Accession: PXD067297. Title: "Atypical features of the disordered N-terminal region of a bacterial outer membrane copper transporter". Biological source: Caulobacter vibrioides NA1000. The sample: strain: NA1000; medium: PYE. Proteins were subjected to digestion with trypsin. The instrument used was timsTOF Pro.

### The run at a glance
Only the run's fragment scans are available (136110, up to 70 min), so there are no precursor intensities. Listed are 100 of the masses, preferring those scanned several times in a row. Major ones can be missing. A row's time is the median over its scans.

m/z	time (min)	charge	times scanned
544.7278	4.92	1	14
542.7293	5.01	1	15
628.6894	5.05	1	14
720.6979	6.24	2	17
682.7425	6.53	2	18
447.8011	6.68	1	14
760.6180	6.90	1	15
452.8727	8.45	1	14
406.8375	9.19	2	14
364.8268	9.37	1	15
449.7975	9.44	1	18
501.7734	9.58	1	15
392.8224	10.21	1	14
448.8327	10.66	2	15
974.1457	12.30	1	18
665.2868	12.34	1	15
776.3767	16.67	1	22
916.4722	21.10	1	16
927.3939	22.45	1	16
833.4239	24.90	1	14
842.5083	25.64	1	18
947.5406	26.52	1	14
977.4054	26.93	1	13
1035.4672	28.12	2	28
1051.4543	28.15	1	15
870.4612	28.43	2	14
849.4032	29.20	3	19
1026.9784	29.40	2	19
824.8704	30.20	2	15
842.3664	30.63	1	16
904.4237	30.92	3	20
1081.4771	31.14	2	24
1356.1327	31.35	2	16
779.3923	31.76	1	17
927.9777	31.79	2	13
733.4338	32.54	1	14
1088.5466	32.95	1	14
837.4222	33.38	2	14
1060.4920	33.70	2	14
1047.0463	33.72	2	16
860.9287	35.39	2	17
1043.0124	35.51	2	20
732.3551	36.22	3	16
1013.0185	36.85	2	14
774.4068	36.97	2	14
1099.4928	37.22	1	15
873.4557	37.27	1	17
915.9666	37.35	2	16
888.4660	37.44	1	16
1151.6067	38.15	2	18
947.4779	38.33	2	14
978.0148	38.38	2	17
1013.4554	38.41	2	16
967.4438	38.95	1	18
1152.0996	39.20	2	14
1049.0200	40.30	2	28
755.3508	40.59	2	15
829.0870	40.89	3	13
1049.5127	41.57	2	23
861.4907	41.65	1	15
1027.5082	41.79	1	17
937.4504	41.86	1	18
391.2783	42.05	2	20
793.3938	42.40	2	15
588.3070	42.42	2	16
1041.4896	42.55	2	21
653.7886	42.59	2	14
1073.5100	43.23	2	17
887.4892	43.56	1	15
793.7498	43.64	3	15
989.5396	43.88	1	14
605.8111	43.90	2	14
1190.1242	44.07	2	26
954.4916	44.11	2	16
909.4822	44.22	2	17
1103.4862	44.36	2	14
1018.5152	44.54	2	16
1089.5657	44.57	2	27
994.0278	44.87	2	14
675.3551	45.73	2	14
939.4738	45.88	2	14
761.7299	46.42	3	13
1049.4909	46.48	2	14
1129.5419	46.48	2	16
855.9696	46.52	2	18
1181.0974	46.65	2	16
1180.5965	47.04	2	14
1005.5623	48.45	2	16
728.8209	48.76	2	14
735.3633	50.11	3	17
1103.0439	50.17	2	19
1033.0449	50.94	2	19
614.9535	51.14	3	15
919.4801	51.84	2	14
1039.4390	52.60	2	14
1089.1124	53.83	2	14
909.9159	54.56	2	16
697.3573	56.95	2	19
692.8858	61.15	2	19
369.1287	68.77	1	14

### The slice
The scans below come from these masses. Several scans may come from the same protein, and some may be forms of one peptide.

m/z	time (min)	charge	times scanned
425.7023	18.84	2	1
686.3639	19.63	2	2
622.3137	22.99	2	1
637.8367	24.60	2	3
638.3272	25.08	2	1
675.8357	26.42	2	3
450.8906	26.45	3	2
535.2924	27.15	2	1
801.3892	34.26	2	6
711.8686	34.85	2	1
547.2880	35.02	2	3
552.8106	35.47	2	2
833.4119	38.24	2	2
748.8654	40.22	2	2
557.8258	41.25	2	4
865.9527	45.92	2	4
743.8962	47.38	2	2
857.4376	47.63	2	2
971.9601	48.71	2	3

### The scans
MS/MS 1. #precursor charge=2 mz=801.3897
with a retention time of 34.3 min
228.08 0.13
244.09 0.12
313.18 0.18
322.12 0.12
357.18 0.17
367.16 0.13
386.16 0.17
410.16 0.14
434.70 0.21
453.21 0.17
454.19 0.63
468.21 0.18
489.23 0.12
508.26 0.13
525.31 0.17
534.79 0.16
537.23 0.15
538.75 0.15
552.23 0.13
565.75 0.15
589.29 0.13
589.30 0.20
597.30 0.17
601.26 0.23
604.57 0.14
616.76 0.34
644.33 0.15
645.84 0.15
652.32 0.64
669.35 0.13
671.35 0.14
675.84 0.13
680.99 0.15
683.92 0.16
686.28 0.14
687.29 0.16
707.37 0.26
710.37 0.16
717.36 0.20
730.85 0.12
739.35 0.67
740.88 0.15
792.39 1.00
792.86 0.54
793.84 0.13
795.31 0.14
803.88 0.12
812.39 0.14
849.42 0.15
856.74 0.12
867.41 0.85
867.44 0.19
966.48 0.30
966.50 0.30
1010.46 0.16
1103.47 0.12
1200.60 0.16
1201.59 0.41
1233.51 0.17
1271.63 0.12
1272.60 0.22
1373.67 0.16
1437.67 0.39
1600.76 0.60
Peptide matches:
1) QTTASFVQSGAYWR (high, 99%)
Source protein: Autotransporter protein (CCNA_00290, A0A0H3C5K7)
Fragment assignments: y5 (652.32); y6 (739.35); y7 (867.41); y8 (966.48); b5 (489.23); b7-H2O (717.36); precursor-H2O²⁺ (792.39)

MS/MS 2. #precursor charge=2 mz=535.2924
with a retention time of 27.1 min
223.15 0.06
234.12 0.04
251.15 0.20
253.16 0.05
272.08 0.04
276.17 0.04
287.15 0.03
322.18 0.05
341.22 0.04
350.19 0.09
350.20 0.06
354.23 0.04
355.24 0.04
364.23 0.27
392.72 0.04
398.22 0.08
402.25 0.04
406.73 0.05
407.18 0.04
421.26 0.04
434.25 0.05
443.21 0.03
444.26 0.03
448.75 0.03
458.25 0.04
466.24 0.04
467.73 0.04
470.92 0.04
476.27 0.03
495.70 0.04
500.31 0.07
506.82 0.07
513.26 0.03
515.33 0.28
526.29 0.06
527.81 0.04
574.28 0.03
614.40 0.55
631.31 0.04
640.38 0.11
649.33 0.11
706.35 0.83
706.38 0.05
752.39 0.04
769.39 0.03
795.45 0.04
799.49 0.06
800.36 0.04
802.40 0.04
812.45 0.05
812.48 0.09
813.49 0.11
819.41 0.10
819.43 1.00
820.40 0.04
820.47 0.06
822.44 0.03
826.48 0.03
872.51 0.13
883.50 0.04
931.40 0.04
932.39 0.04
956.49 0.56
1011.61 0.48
Peptide matches:
1) IHLGPTEFR (high, 99%)
Source protein: Phosphate regulon transcriptional regulatory protein PhoB (phoB, A0A0H3C4Z4)
Fragment assignments: y2 (322.18); y5 (649.33); y6 (706.35); y7 (819.43); y8 (956.49); b2 (251.15); b3 (364.23); b4 (421.26); y5-H2O (631.31); y7-NH3 (802.40); a2 (223.15); precursor-H2O²⁺ (526.29)

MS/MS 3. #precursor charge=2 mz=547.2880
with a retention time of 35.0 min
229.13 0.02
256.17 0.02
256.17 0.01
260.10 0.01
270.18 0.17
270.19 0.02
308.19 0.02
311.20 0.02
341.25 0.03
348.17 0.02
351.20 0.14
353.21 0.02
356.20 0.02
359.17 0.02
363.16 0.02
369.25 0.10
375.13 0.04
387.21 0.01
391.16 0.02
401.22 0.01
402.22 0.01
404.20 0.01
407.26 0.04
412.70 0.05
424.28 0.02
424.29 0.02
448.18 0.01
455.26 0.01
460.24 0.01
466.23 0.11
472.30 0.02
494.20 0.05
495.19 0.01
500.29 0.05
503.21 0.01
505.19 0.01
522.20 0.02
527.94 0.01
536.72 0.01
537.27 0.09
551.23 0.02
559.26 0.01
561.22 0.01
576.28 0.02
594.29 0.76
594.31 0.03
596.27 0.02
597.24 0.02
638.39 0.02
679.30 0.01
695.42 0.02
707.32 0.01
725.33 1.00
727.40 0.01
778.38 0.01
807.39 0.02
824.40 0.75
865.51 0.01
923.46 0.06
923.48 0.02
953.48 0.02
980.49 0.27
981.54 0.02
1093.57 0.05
Peptide matches:
1) LGVVMGADFGK (high, 99%)
Source protein: Autotransporter protein (CCNA_00290, A0A0H3C5K7)
Fragment assignments: y3 (351.20); y4 (466.23); y5 (537.27); y6 (594.29); y7 (725.33); y7²⁺ (363.16); y8 (824.40); y8²⁺ (412.70); y9 (923.46); y10 (980.49); b3 (270.18); b4 (369.25); b5 (500.29); y6-H2O (576.28); y7-H2O (707.32); a4 (341.25); a5 (472.30); precursor (1093.57); int. GVV (256.17); int. MGA (260.10); int. VMGA (359.17); int. MGAD (375.13); int. GVVM (387.21); int. GADF (391.16)

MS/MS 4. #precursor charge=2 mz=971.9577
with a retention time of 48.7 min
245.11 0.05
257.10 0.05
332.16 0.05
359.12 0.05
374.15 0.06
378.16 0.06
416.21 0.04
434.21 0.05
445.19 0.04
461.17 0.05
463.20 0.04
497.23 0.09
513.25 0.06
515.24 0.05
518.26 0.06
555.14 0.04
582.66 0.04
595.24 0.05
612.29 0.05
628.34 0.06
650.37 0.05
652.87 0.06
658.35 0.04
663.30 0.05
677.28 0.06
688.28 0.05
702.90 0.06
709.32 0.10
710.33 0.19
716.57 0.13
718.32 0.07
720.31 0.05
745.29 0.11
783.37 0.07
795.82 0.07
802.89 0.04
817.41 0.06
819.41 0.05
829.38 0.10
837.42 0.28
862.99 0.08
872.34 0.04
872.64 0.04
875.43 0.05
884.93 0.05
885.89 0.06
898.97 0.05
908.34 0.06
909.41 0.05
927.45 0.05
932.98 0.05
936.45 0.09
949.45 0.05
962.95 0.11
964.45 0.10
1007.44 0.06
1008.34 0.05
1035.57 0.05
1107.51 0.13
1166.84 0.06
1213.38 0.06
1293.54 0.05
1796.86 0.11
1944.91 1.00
Peptide matches:
1) GLDTGADDYVVKPFSMVE (fairly high, 90%)
Source protein: Phosphate regulon transcriptional regulatory protein PhoB (phoB, A0A0H3C4Z4)
Fragment assignments: y6 (709.32); y7 (837.42); y9 (1035.57); y15²⁺ (829.38); b6 (515.24); b8 (745.29); b9 (908.34); b10 (1007.44); b15²⁺ (783.37); y7-H2O (819.41); b6-H2O (497.23); precursor-H2O²⁺ (962.95)

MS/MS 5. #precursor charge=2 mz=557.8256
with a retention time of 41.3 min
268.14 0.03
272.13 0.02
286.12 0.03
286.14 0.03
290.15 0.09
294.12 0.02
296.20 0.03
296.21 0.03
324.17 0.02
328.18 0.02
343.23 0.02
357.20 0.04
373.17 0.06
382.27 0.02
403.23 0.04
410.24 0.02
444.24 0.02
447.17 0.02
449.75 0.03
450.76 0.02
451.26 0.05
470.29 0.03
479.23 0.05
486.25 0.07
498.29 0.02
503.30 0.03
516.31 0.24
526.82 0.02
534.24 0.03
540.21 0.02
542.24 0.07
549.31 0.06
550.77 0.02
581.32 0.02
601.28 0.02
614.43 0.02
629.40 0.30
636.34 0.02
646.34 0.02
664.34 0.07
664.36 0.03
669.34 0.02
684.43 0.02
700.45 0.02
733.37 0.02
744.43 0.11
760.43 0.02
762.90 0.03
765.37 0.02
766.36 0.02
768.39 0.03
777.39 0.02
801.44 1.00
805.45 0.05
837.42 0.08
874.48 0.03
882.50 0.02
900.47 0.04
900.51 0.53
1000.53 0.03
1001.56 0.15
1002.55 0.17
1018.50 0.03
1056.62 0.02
Peptide matches:
1) ITVGDIIIDR (high, 99%)
Source protein: Phosphate regulon transcriptional regulatory protein PhoB (phoB, A0A0H3C4Z4)
Fragment assignments: y2 (290.15); y3 (403.23); y4 (516.31); y5 (629.40); y6 (744.43); y7 (801.44); y8 (900.51); y8²⁺ (450.76); y9 (1001.56); b5 (486.25); y8-H2O (882.50); b3-H2O (296.20); b6-H2O (581.32); precursor-NH3²⁺ (549.31); int. GDI (286.14)

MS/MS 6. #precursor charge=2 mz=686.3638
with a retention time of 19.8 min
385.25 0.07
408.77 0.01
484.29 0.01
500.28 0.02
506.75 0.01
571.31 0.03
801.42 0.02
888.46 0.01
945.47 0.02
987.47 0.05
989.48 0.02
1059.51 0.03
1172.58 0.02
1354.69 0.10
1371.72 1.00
Peptide matches:
1) KALNGTTDADPIR (high, 99%)
Source protein: Phosphate regulon transcriptional regulatory protein PhoB (phoB, A0A0H3C4Z4)
Fragment assignments: y3 (385.25); y4 (500.28); y5 (571.31); y8 (888.46); y9 (945.47); y10 (1059.51); y11 (1172.58); b5 (484.29); b8 (801.42); b10 (987.47); precursor (1371.72)

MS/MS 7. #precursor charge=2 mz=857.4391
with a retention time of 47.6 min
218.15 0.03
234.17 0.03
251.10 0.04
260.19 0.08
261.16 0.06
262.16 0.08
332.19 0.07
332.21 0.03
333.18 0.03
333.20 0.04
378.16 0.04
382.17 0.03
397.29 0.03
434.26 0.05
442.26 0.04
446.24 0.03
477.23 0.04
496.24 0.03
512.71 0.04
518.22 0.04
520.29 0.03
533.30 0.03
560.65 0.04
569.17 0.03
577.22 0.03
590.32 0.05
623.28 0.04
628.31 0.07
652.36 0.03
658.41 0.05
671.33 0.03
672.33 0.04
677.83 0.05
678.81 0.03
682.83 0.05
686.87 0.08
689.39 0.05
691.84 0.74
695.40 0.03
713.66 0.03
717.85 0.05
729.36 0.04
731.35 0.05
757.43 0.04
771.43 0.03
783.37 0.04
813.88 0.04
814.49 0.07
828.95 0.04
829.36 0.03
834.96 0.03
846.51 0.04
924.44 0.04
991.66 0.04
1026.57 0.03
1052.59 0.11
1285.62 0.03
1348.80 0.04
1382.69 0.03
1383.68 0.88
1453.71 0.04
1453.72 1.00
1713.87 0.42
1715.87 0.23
Peptide matches:
1) FIAPDSN(-17.03)GDGVADLVLK (very low, 35%)
Source protein: Autotransporter protein (CCNA_00290, A0A0H3C5K7), if the peptide is right
Fragment assignments: y2 (260.19); y6 (658.41); y8 (814.49); y13 (1285.62); y14 (1382.69); y14²⁺ (691.84); y15 (1453.72); b2 (261.16); b3 (332.19); y14-H2O²⁺ (682.83); precursor (1713.87)

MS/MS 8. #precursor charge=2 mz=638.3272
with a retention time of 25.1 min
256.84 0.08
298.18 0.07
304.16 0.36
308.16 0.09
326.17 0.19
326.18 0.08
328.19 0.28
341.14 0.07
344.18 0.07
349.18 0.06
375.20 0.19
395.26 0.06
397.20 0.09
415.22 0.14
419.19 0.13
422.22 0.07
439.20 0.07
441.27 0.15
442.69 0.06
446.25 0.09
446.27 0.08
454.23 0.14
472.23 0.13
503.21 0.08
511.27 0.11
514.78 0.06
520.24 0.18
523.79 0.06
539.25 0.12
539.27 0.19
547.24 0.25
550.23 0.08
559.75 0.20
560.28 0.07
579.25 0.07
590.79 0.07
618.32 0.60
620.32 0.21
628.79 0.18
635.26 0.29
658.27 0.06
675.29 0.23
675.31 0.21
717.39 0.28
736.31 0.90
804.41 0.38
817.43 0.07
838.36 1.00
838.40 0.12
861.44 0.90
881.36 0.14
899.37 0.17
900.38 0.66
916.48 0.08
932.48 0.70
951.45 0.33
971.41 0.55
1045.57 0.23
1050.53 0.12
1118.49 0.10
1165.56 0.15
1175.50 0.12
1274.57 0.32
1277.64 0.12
Peptide matches:
1) Q(+0.98)TLAGSVGDTVAR (high, 99%)
Source protein: Autotransporter protein (CCNA_00290, A0A0H3C5K7)
Fragment assignments: y4 (446.27); y6 (618.32); y7 (717.39); y8 (804.41); y9 (861.44); y10 (932.48); y11 (1045.57); b3 (344.18); b4 (415.22); b5 (472.23); y9-H2O²⁺ (422.22); y11-NH3²⁺ (514.78); b3-H2O (326.17); b4-H2O (397.20); b5-H2O (454.23)

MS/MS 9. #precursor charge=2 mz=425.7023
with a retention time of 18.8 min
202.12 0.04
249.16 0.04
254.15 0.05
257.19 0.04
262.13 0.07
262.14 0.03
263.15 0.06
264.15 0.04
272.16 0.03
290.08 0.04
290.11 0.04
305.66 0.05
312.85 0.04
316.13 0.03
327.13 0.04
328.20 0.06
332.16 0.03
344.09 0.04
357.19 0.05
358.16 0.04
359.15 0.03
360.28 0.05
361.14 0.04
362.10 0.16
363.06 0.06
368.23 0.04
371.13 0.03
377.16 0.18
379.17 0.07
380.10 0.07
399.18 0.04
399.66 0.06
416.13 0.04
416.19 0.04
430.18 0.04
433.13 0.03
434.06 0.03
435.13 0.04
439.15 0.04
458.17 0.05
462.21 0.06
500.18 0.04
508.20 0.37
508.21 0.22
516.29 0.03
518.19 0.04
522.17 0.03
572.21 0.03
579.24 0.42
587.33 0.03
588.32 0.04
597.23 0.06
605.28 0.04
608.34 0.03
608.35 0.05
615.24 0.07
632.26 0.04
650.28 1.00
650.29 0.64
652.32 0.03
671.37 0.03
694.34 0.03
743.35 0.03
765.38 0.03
Peptide matches:
1) SLAAMDDK (high, 99%)
Source protein: Autotransporter protein (CCNA_00290, A0A0H3C5K7)
Fragment assignments: y2 (262.14); y3 (377.16); y4 (508.21); y5 (579.24); y6 (650.28); b3 (272.16); y3-H2O (359.15); y6-H2O (632.26); b3-H2O (254.15); int. MDD (362.10)

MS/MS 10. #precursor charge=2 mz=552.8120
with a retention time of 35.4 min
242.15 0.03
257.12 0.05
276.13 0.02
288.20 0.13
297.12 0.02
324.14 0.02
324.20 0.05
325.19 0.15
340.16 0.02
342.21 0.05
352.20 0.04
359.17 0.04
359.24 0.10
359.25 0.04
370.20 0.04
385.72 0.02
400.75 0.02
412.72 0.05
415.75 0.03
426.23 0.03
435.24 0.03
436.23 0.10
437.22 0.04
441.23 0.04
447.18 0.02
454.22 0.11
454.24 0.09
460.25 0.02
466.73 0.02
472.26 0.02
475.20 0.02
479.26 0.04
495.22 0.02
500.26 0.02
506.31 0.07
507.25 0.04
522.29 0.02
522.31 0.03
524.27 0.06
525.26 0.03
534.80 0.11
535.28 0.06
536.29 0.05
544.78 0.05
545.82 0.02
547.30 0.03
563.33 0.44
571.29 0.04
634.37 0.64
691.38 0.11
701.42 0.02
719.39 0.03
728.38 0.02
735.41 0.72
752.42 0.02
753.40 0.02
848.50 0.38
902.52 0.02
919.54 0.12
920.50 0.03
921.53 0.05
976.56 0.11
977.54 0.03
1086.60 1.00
Peptide matches:
1) QGALTAGFALR (high, 99%)
Source protein: Autotransporter protein (CCNA_00290, A0A0H3C5K7)
Fragment assignments: y2 (288.20); y3 (359.24); y4 (506.31); y5 (563.33); y6 (634.37); y7 (735.41); y8 (848.50); y9 (919.54); y10 (976.56); b3 (257.12); b4 (370.20); y3-NH3 (342.21); y8-H2O²⁺ (415.75); b4-H2O (352.20); b5-NH3 (454.22); int. GAL (242.15)

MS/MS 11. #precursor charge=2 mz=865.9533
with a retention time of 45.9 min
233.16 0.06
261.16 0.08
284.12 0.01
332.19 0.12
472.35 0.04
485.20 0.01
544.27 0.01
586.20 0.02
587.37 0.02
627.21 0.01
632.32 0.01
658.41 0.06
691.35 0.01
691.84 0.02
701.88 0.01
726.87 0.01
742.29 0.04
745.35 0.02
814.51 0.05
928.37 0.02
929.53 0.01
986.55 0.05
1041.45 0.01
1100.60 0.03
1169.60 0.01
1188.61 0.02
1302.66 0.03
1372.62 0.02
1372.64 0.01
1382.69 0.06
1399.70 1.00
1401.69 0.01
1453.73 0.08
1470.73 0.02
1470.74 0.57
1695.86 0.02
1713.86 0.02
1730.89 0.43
Peptide matches:
1) FIAPDSNGDGVADLVLK (high, 99%)
Source protein: Autotransporter protein (CCNA_00290, A0A0H3C5K7)
Fragment assignments: y4 (472.35); y5 (587.37); y6 (658.41); y8 (814.51); y9 (929.53); y10 (986.55); y11 (1100.60); y13 (1302.66); y14 (1399.70); y15 (1470.74); b2 (261.16); b3 (332.19); b5 (544.27); b7 (745.35); b14 (1372.64); y12-H2O (1169.60); y14-NH3 (1382.69); y14-H2O²⁺ (691.35); y14-NH3²⁺ (691.84); y15-NH3 (1453.73); y15-H2O²⁺ (726.87); a2 (233.16); precursor (1730.89); int. APD (284.12); int. PDSNGD (586.20)

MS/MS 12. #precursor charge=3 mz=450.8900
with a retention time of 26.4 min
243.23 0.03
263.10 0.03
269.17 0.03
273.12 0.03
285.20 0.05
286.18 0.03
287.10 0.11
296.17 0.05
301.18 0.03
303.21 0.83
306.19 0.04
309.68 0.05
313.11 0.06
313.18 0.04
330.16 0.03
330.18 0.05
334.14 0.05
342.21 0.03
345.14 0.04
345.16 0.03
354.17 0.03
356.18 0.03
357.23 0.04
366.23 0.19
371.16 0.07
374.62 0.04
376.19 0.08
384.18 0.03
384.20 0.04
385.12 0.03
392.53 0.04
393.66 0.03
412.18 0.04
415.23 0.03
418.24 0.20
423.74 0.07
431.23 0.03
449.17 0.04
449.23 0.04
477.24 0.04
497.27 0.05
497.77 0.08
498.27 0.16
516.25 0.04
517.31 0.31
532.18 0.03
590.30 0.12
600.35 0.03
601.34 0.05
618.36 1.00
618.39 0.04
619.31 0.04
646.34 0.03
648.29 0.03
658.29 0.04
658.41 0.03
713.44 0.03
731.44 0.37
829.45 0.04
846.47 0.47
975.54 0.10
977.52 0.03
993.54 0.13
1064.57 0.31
Peptide matches:
1) GGGDAFDLTVDKR (high, 99%)
Source protein: Autotransporter protein (CCNA_00290, A0A0H3C5K7)
Fragment assignments: y2 (303.21); y3 (418.24); y4 (517.31); y5 (618.36); y5²⁺ (309.68); y6 (731.44); y6²⁺ (366.23); y7 (846.47); y7²⁺ (423.74); y8 (993.54); y8²⁺ (497.27); y9 (1064.57); y10²⁺ (590.30); b4 (287.10); y2-H2O (285.20); y2-NH3 (286.18); y5-H2O (600.35); y5-NH3 (601.34); y6-H2O (713.44); y7-NH3 (829.45); y8-H2O (975.54); int. DAF (334.14); int. FDL (376.19); int. DAFD (449.17); int. FDLT (477.24)

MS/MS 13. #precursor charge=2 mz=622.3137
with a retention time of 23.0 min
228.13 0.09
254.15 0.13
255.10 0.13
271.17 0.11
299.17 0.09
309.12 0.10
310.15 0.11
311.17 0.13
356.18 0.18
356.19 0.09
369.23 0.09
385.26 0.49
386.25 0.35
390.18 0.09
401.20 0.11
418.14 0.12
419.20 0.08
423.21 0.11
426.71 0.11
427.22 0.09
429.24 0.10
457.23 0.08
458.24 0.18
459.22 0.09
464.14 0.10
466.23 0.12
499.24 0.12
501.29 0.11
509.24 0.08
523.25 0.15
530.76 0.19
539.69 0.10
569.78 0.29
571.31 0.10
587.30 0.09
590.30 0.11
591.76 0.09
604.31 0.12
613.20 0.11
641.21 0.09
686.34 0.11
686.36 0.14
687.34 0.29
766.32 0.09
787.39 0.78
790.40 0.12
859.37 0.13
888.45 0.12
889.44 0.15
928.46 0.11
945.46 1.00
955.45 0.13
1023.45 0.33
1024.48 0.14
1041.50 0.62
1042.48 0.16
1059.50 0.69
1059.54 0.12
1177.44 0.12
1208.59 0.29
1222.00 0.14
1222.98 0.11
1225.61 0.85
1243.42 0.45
Compared with scan 6, this peptide measures about 128.10 Da lighter. Recurring here: scan 6's y3, y5, y8, y9 and y10. Moved by the same mass: that scan's b5 to 356.19 (b4 here), b10 to 859.37 (b9 here).
Peptide matches:
1) ALNGTTDADPIR (high, 99%)
Source protein: Phosphate regulon transcriptional regulatory protein PhoB (phoB, A0A0H3C4Z4)
Fragment assignments: y3 (385.26); y5 (571.31); y6 (686.34); y7 (787.39); y8 (888.45); y9 (945.46); y10 (1059.50); b3 (299.17); b4 (356.19); b5 (457.23); b9 (859.37); y10-H2O (1041.50); y10-NH3 (1042.48); a5 (429.24)

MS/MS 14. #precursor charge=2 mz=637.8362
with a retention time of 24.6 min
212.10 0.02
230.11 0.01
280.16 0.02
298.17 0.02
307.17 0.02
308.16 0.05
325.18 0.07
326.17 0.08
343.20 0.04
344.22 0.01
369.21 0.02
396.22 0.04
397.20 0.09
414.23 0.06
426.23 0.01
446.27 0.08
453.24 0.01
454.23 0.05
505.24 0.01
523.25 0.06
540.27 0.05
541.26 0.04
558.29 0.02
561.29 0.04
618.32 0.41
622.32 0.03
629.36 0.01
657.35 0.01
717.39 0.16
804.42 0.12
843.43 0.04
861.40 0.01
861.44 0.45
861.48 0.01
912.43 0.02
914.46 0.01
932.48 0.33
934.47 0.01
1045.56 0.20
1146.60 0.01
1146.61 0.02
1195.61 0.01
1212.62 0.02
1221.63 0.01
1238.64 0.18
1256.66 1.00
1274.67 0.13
Relative to scan 8, this peptide measures about 0.98 Da lighter. The peaks in common include that scan's y4, y6, y7, y8, y9, y10 and y11. Moved by the same mass: scan 8's b3 to 343.20, b4 to 414.23.
Peptide matches:
1) QTLAGSVGDTVAR (high, 99%)
Source protein: Autotransporter protein (CCNA_00290, A0A0H3C5K7)
Fragment assignments: y4 (446.27); y5 (561.29); y6 (618.32); y7 (717.39); y8 (804.42); y9 (861.44); y10 (932.48); y11 (1045.56); y12 (1146.61); b2 (230.11); b3 (343.20); b4 (414.23); b6 (558.29); b7 (657.35); y9-H2O (843.43); y10-H2O (914.46); b2-H2O (212.10); b3-H2O (325.18); b3-NH3 (326.17); b4-H2O (396.22); b4-NH3 (397.20); b5-H2O (453.24); b5-NH3 (454.23); b6-H2O (540.27); b6-NH3 (541.26); b10-H2O (912.43); a7 (629.36); precursor (1274.67)

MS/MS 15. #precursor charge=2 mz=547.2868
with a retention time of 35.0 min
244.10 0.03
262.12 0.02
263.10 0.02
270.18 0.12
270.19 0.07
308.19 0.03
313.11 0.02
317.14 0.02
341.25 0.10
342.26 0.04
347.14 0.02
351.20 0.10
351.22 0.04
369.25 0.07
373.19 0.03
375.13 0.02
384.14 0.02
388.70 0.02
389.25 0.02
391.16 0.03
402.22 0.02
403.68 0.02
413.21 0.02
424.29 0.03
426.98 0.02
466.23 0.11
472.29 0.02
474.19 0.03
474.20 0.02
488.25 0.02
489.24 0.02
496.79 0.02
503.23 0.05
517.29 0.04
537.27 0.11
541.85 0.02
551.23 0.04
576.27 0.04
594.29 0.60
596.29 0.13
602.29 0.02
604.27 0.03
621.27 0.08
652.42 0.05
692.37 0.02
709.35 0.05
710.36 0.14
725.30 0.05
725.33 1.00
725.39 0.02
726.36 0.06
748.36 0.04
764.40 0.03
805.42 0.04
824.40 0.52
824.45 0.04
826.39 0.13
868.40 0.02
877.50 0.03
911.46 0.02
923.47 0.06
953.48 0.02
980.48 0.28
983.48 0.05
Same precursor as scan 3 and at about the same time. Recurring here: that scan's y3, y4, y5, y6, y7, y8, y9 and y10.
Peptide matches:
1) LGVVMGADFGK (high, 99%)
Source protein: Autotransporter protein (CCNA_00290, A0A0H3C5K7)
Fragment assignments: y3 (351.20); y4 (466.23); y5 (537.27); y6 (594.29); y7 (725.33); y8 (824.40); y9 (923.47); y10 (980.48); b3 (270.18); b4 (369.25); y6-H2O (576.27); int. DF (263.10); int. MGAD (375.13); int. GADF (391.16)

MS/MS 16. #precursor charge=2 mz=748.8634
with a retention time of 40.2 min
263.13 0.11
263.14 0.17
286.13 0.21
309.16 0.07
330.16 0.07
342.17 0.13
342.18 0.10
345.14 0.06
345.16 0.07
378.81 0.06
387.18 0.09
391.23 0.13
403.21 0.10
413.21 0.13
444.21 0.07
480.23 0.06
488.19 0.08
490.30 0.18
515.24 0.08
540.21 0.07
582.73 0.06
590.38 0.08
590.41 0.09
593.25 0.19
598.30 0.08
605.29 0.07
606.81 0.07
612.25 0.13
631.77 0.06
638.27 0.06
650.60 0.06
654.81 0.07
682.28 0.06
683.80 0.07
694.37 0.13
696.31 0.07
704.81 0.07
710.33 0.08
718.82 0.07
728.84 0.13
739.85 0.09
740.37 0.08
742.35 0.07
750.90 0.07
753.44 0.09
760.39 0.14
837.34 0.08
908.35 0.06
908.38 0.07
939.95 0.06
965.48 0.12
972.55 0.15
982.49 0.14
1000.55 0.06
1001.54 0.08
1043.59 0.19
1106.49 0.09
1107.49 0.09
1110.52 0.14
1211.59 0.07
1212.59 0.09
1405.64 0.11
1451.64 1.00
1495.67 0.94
Against scan 4, the neutral mass is about 446.19 Da lighter. The peaks in common include that scan's b6 and b9. Shifted by that mass: that scan's y6 to 263.14 (y2 here), y7 to 391.23 (y3 here).
Peptide matches:
1) GLDTGADDYVVKPF (high, 99%)
Source protein: Phosphate regulon transcriptional regulatory protein PhoB (phoB, A0A0H3C4Z4)
Fragment assignments: y2 (263.14); y3 (391.23); y4 (490.30); y8 (982.49); y10 (1110.52); y11 (1211.59); b3 (286.13); b4 (387.18); b5 (444.21); b6 (515.24); b9 (908.35); b11 (1106.49); y12-H2O²⁺ (654.81); b7-H2O (612.25); precursor-H2O²⁺ (739.85); b11 M+1 (1107.49); y11 M+1 (1212.59)

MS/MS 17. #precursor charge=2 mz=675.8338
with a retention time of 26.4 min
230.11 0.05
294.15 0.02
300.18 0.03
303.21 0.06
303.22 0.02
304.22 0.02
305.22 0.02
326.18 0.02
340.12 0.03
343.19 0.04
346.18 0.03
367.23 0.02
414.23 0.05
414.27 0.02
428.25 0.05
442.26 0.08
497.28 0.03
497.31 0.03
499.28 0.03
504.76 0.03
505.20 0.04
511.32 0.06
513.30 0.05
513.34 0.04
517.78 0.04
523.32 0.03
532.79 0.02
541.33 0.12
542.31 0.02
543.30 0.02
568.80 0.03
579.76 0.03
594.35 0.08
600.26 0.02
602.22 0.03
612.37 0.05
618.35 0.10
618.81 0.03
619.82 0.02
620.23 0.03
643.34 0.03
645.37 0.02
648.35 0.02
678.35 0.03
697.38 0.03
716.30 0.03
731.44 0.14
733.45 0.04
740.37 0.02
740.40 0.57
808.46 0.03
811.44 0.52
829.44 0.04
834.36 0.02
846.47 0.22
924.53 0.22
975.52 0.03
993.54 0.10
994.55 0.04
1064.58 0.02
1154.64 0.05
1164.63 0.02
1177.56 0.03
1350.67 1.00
Same neutral mass as scan 12, at another charge and at about the same time. The peaks in common include that scan's y2, y5, y6, y7, y8, y8²⁺ and y9.
Peptide matches:
1) GGGDAFDLTVDKR (high, 99%)
Source protein: Autotransporter protein (CCNA_00290, A0A0H3C5K7)
Fragment assignments: y2 (303.21); y5 (618.35); y6 (731.44); y7 (846.47); y8 (993.54); y8²⁺ (497.28); y9 (1064.58); y9²⁺ (532.79); y11²⁺ (618.81); b6 (505.20); b7 (620.23); b9 (834.36); y7-NH3 (829.44); y8-H2O (975.52); b7-H2O (602.22); b12-H2O²⁺ (579.76); precursor (1350.67)
Probable co-eluting peptide: VVTQLAPTPVGNR (2+, m/z 676.39): y3 (346.18); b4 (428.25); b5 (541.33); b6 (612.37); y7 (740.40); y8 (811.44); y9 (924.53)

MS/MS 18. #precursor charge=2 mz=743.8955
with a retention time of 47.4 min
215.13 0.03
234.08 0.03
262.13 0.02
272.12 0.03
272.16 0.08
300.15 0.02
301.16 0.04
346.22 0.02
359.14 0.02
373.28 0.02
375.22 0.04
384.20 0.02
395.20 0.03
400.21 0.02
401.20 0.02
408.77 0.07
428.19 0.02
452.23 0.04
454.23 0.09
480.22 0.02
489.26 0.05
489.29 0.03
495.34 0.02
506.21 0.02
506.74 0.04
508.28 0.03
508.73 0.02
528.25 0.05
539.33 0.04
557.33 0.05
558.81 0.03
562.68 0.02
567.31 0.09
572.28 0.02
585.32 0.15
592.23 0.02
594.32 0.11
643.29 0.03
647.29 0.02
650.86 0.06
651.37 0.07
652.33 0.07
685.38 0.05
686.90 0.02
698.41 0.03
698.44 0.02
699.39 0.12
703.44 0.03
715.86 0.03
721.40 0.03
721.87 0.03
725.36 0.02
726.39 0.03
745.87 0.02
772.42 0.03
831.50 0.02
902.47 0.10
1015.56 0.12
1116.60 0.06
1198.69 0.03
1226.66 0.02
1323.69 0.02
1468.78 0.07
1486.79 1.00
Peptide matches:
1) DALATLLHYNLDK (high, 99%)
Source protein: Phosphate regulon transcriptional regulatory protein PhoB (phoB, A0A0H3C4Z4)
Fragment assignments: y4 (489.26); y5 (652.33); y6²⁺ (395.20); y7 (902.47); y8 (1015.56); y8²⁺ (508.28); y9 (1116.60); y9²⁺ (558.81); y10²⁺ (594.32); y11²⁺ (650.86); b3 (300.15); b6 (585.32); b7 (698.41); b5-H2O (454.23); b6-H2O (567.31); a3 (272.16); precursor (1486.79)

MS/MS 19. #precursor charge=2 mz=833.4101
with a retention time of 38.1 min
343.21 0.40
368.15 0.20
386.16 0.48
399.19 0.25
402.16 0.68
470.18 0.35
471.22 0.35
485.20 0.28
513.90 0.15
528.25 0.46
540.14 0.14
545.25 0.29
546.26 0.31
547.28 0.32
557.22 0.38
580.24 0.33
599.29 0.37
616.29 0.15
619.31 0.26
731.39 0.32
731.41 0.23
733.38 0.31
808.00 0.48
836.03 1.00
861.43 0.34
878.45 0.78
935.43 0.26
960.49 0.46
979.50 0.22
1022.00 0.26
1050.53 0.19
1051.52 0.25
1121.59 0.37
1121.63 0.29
Peptide matches:
1) GADSTLAATFLNQNSR (fairly high, 85%)
Source protein: Autotransporter protein (CCNA_00290, A0A0H3C5K7)
Fragment assignments: y6 (731.39); y7 (878.45); y8 (979.50); y9 (1050.53); y10 (1121.59); b6 (545.25); b7 (616.29); b10 (935.43); y7-NH3 (861.43)

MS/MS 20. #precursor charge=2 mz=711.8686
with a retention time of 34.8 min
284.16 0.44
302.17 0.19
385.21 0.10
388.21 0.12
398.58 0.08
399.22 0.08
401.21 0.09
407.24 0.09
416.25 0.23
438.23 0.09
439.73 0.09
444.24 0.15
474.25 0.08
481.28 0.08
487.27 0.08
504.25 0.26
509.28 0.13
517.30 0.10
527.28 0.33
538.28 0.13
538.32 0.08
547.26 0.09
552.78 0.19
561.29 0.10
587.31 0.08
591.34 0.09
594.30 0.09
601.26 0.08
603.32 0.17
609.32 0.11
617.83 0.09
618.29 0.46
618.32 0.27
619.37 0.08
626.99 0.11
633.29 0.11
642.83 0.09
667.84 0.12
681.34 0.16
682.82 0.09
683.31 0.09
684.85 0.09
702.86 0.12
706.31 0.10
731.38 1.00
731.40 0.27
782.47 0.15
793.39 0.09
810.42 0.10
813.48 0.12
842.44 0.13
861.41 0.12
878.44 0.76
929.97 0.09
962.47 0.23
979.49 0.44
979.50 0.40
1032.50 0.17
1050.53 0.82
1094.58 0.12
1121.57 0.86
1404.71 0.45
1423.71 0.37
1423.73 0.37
Compared with scan 19, this peptide measures about 243.08 Da lighter. Shared peaks include that scan's y6, y7, y8, y9 and y10. Shifted by that mass: scan 19's b6 to 302.17 (b3 here).
Peptide matches:
1) STLAATFLNQNSR (high, 99%)
Source protein: Autotransporter protein (CCNA_00290, A0A0H3C5K7)
Fragment assignments: y4 (504.25); y5 (618.29); y6 (731.38); y7 (878.44); y7²⁺ (439.73); y8 (979.49); y9 (1050.53); y10 (1121.57); y10²⁺ (561.29); y11²⁺ (617.83); b3 (302.17); b5 (444.24); y5-NH3 (601.26); y7-NH3 (861.41); y8-NH3 (962.47); y10-NH3²⁺ (552.78); y11-NH3²⁺ (609.32); b3-H2O (284.16); b6-H2O (527.28); a5 (416.25); precursor-H2O²⁺ (702.86)

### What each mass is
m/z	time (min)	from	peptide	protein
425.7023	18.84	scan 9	SLAAMDDK	Autotransporter protein (A0A0H3C5K7)
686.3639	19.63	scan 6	KALNGTTDADPIR	phoB
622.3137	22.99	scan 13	ALNGTTDADPIR	phoB
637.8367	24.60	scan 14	QTLAGSVGDTVAR	Autotransporter protein (A0A0H3C5K7)
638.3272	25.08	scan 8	Q(+0.98)TLAGSVGDTVAR	Autotransporter protein (A0A0H3C5K7)
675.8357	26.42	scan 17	GGGDAFDLTVDKR	Autotransporter protein (A0A0H3C5K7)
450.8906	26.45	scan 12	GGGDAFDLTVDKR	Autotransporter protein (A0A0H3C5K7)
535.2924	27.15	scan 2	IHLGPTEFR	phoB
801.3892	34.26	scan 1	QTTASFVQSGAYWR	Autotransporter protein (A0A0H3C5K7)
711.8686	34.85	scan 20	STLAATFLNQNSR	Autotransporter protein (A0A0H3C5K7)
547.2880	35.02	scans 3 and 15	LGVVMGADFGK	Autotransporter protein (A0A0H3C5K7)
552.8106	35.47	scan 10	QGALTAGFALR	Autotransporter protein (A0A0H3C5K7)
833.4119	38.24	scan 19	GADSTLAATFLNQNSR	Autotransporter protein (A0A0H3C5K7)
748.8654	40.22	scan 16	GLDTGADDYVVKPF	phoB
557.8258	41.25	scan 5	ITVGDIIIDR	phoB
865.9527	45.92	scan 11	FIAPDSNGDGVADLVLK	Autotransporter protein (A0A0H3C5K7)
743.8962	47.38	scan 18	DALATLLHYNLDK	phoB
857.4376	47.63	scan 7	FIAPDSN(-17.03)GDGVADLVLK (only a guess)	Autotransporter protein (A0A0H3C5K7), if the peptide is right
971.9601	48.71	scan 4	GLDTGADDYVVKPFSMVE	phoB

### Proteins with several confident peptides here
- Scans 1, 3, 8, 9, 10, 11, 12, 14, 15, 17, 19 and 20: 9 peptides of Autotransporter protein (CCNA_00290, A0A0H3C5K7). These scans cover residues 744-759, 868-881, 906-922, 969-981, 990-1000, 1014-1026 and 1034-1052 of its 1085 residues. Scan 7 may belong here too.
- Scans 2, 4, 5, 6, 13, 16 and 18: 7 peptides of Phosphate regulon transcriptional regulatory protein PhoB (phoB, A0A0H3C4Z4). These scans cover residues 12-24, 94-111, 132-141, 153-161 and 204-216 of its 230 residues.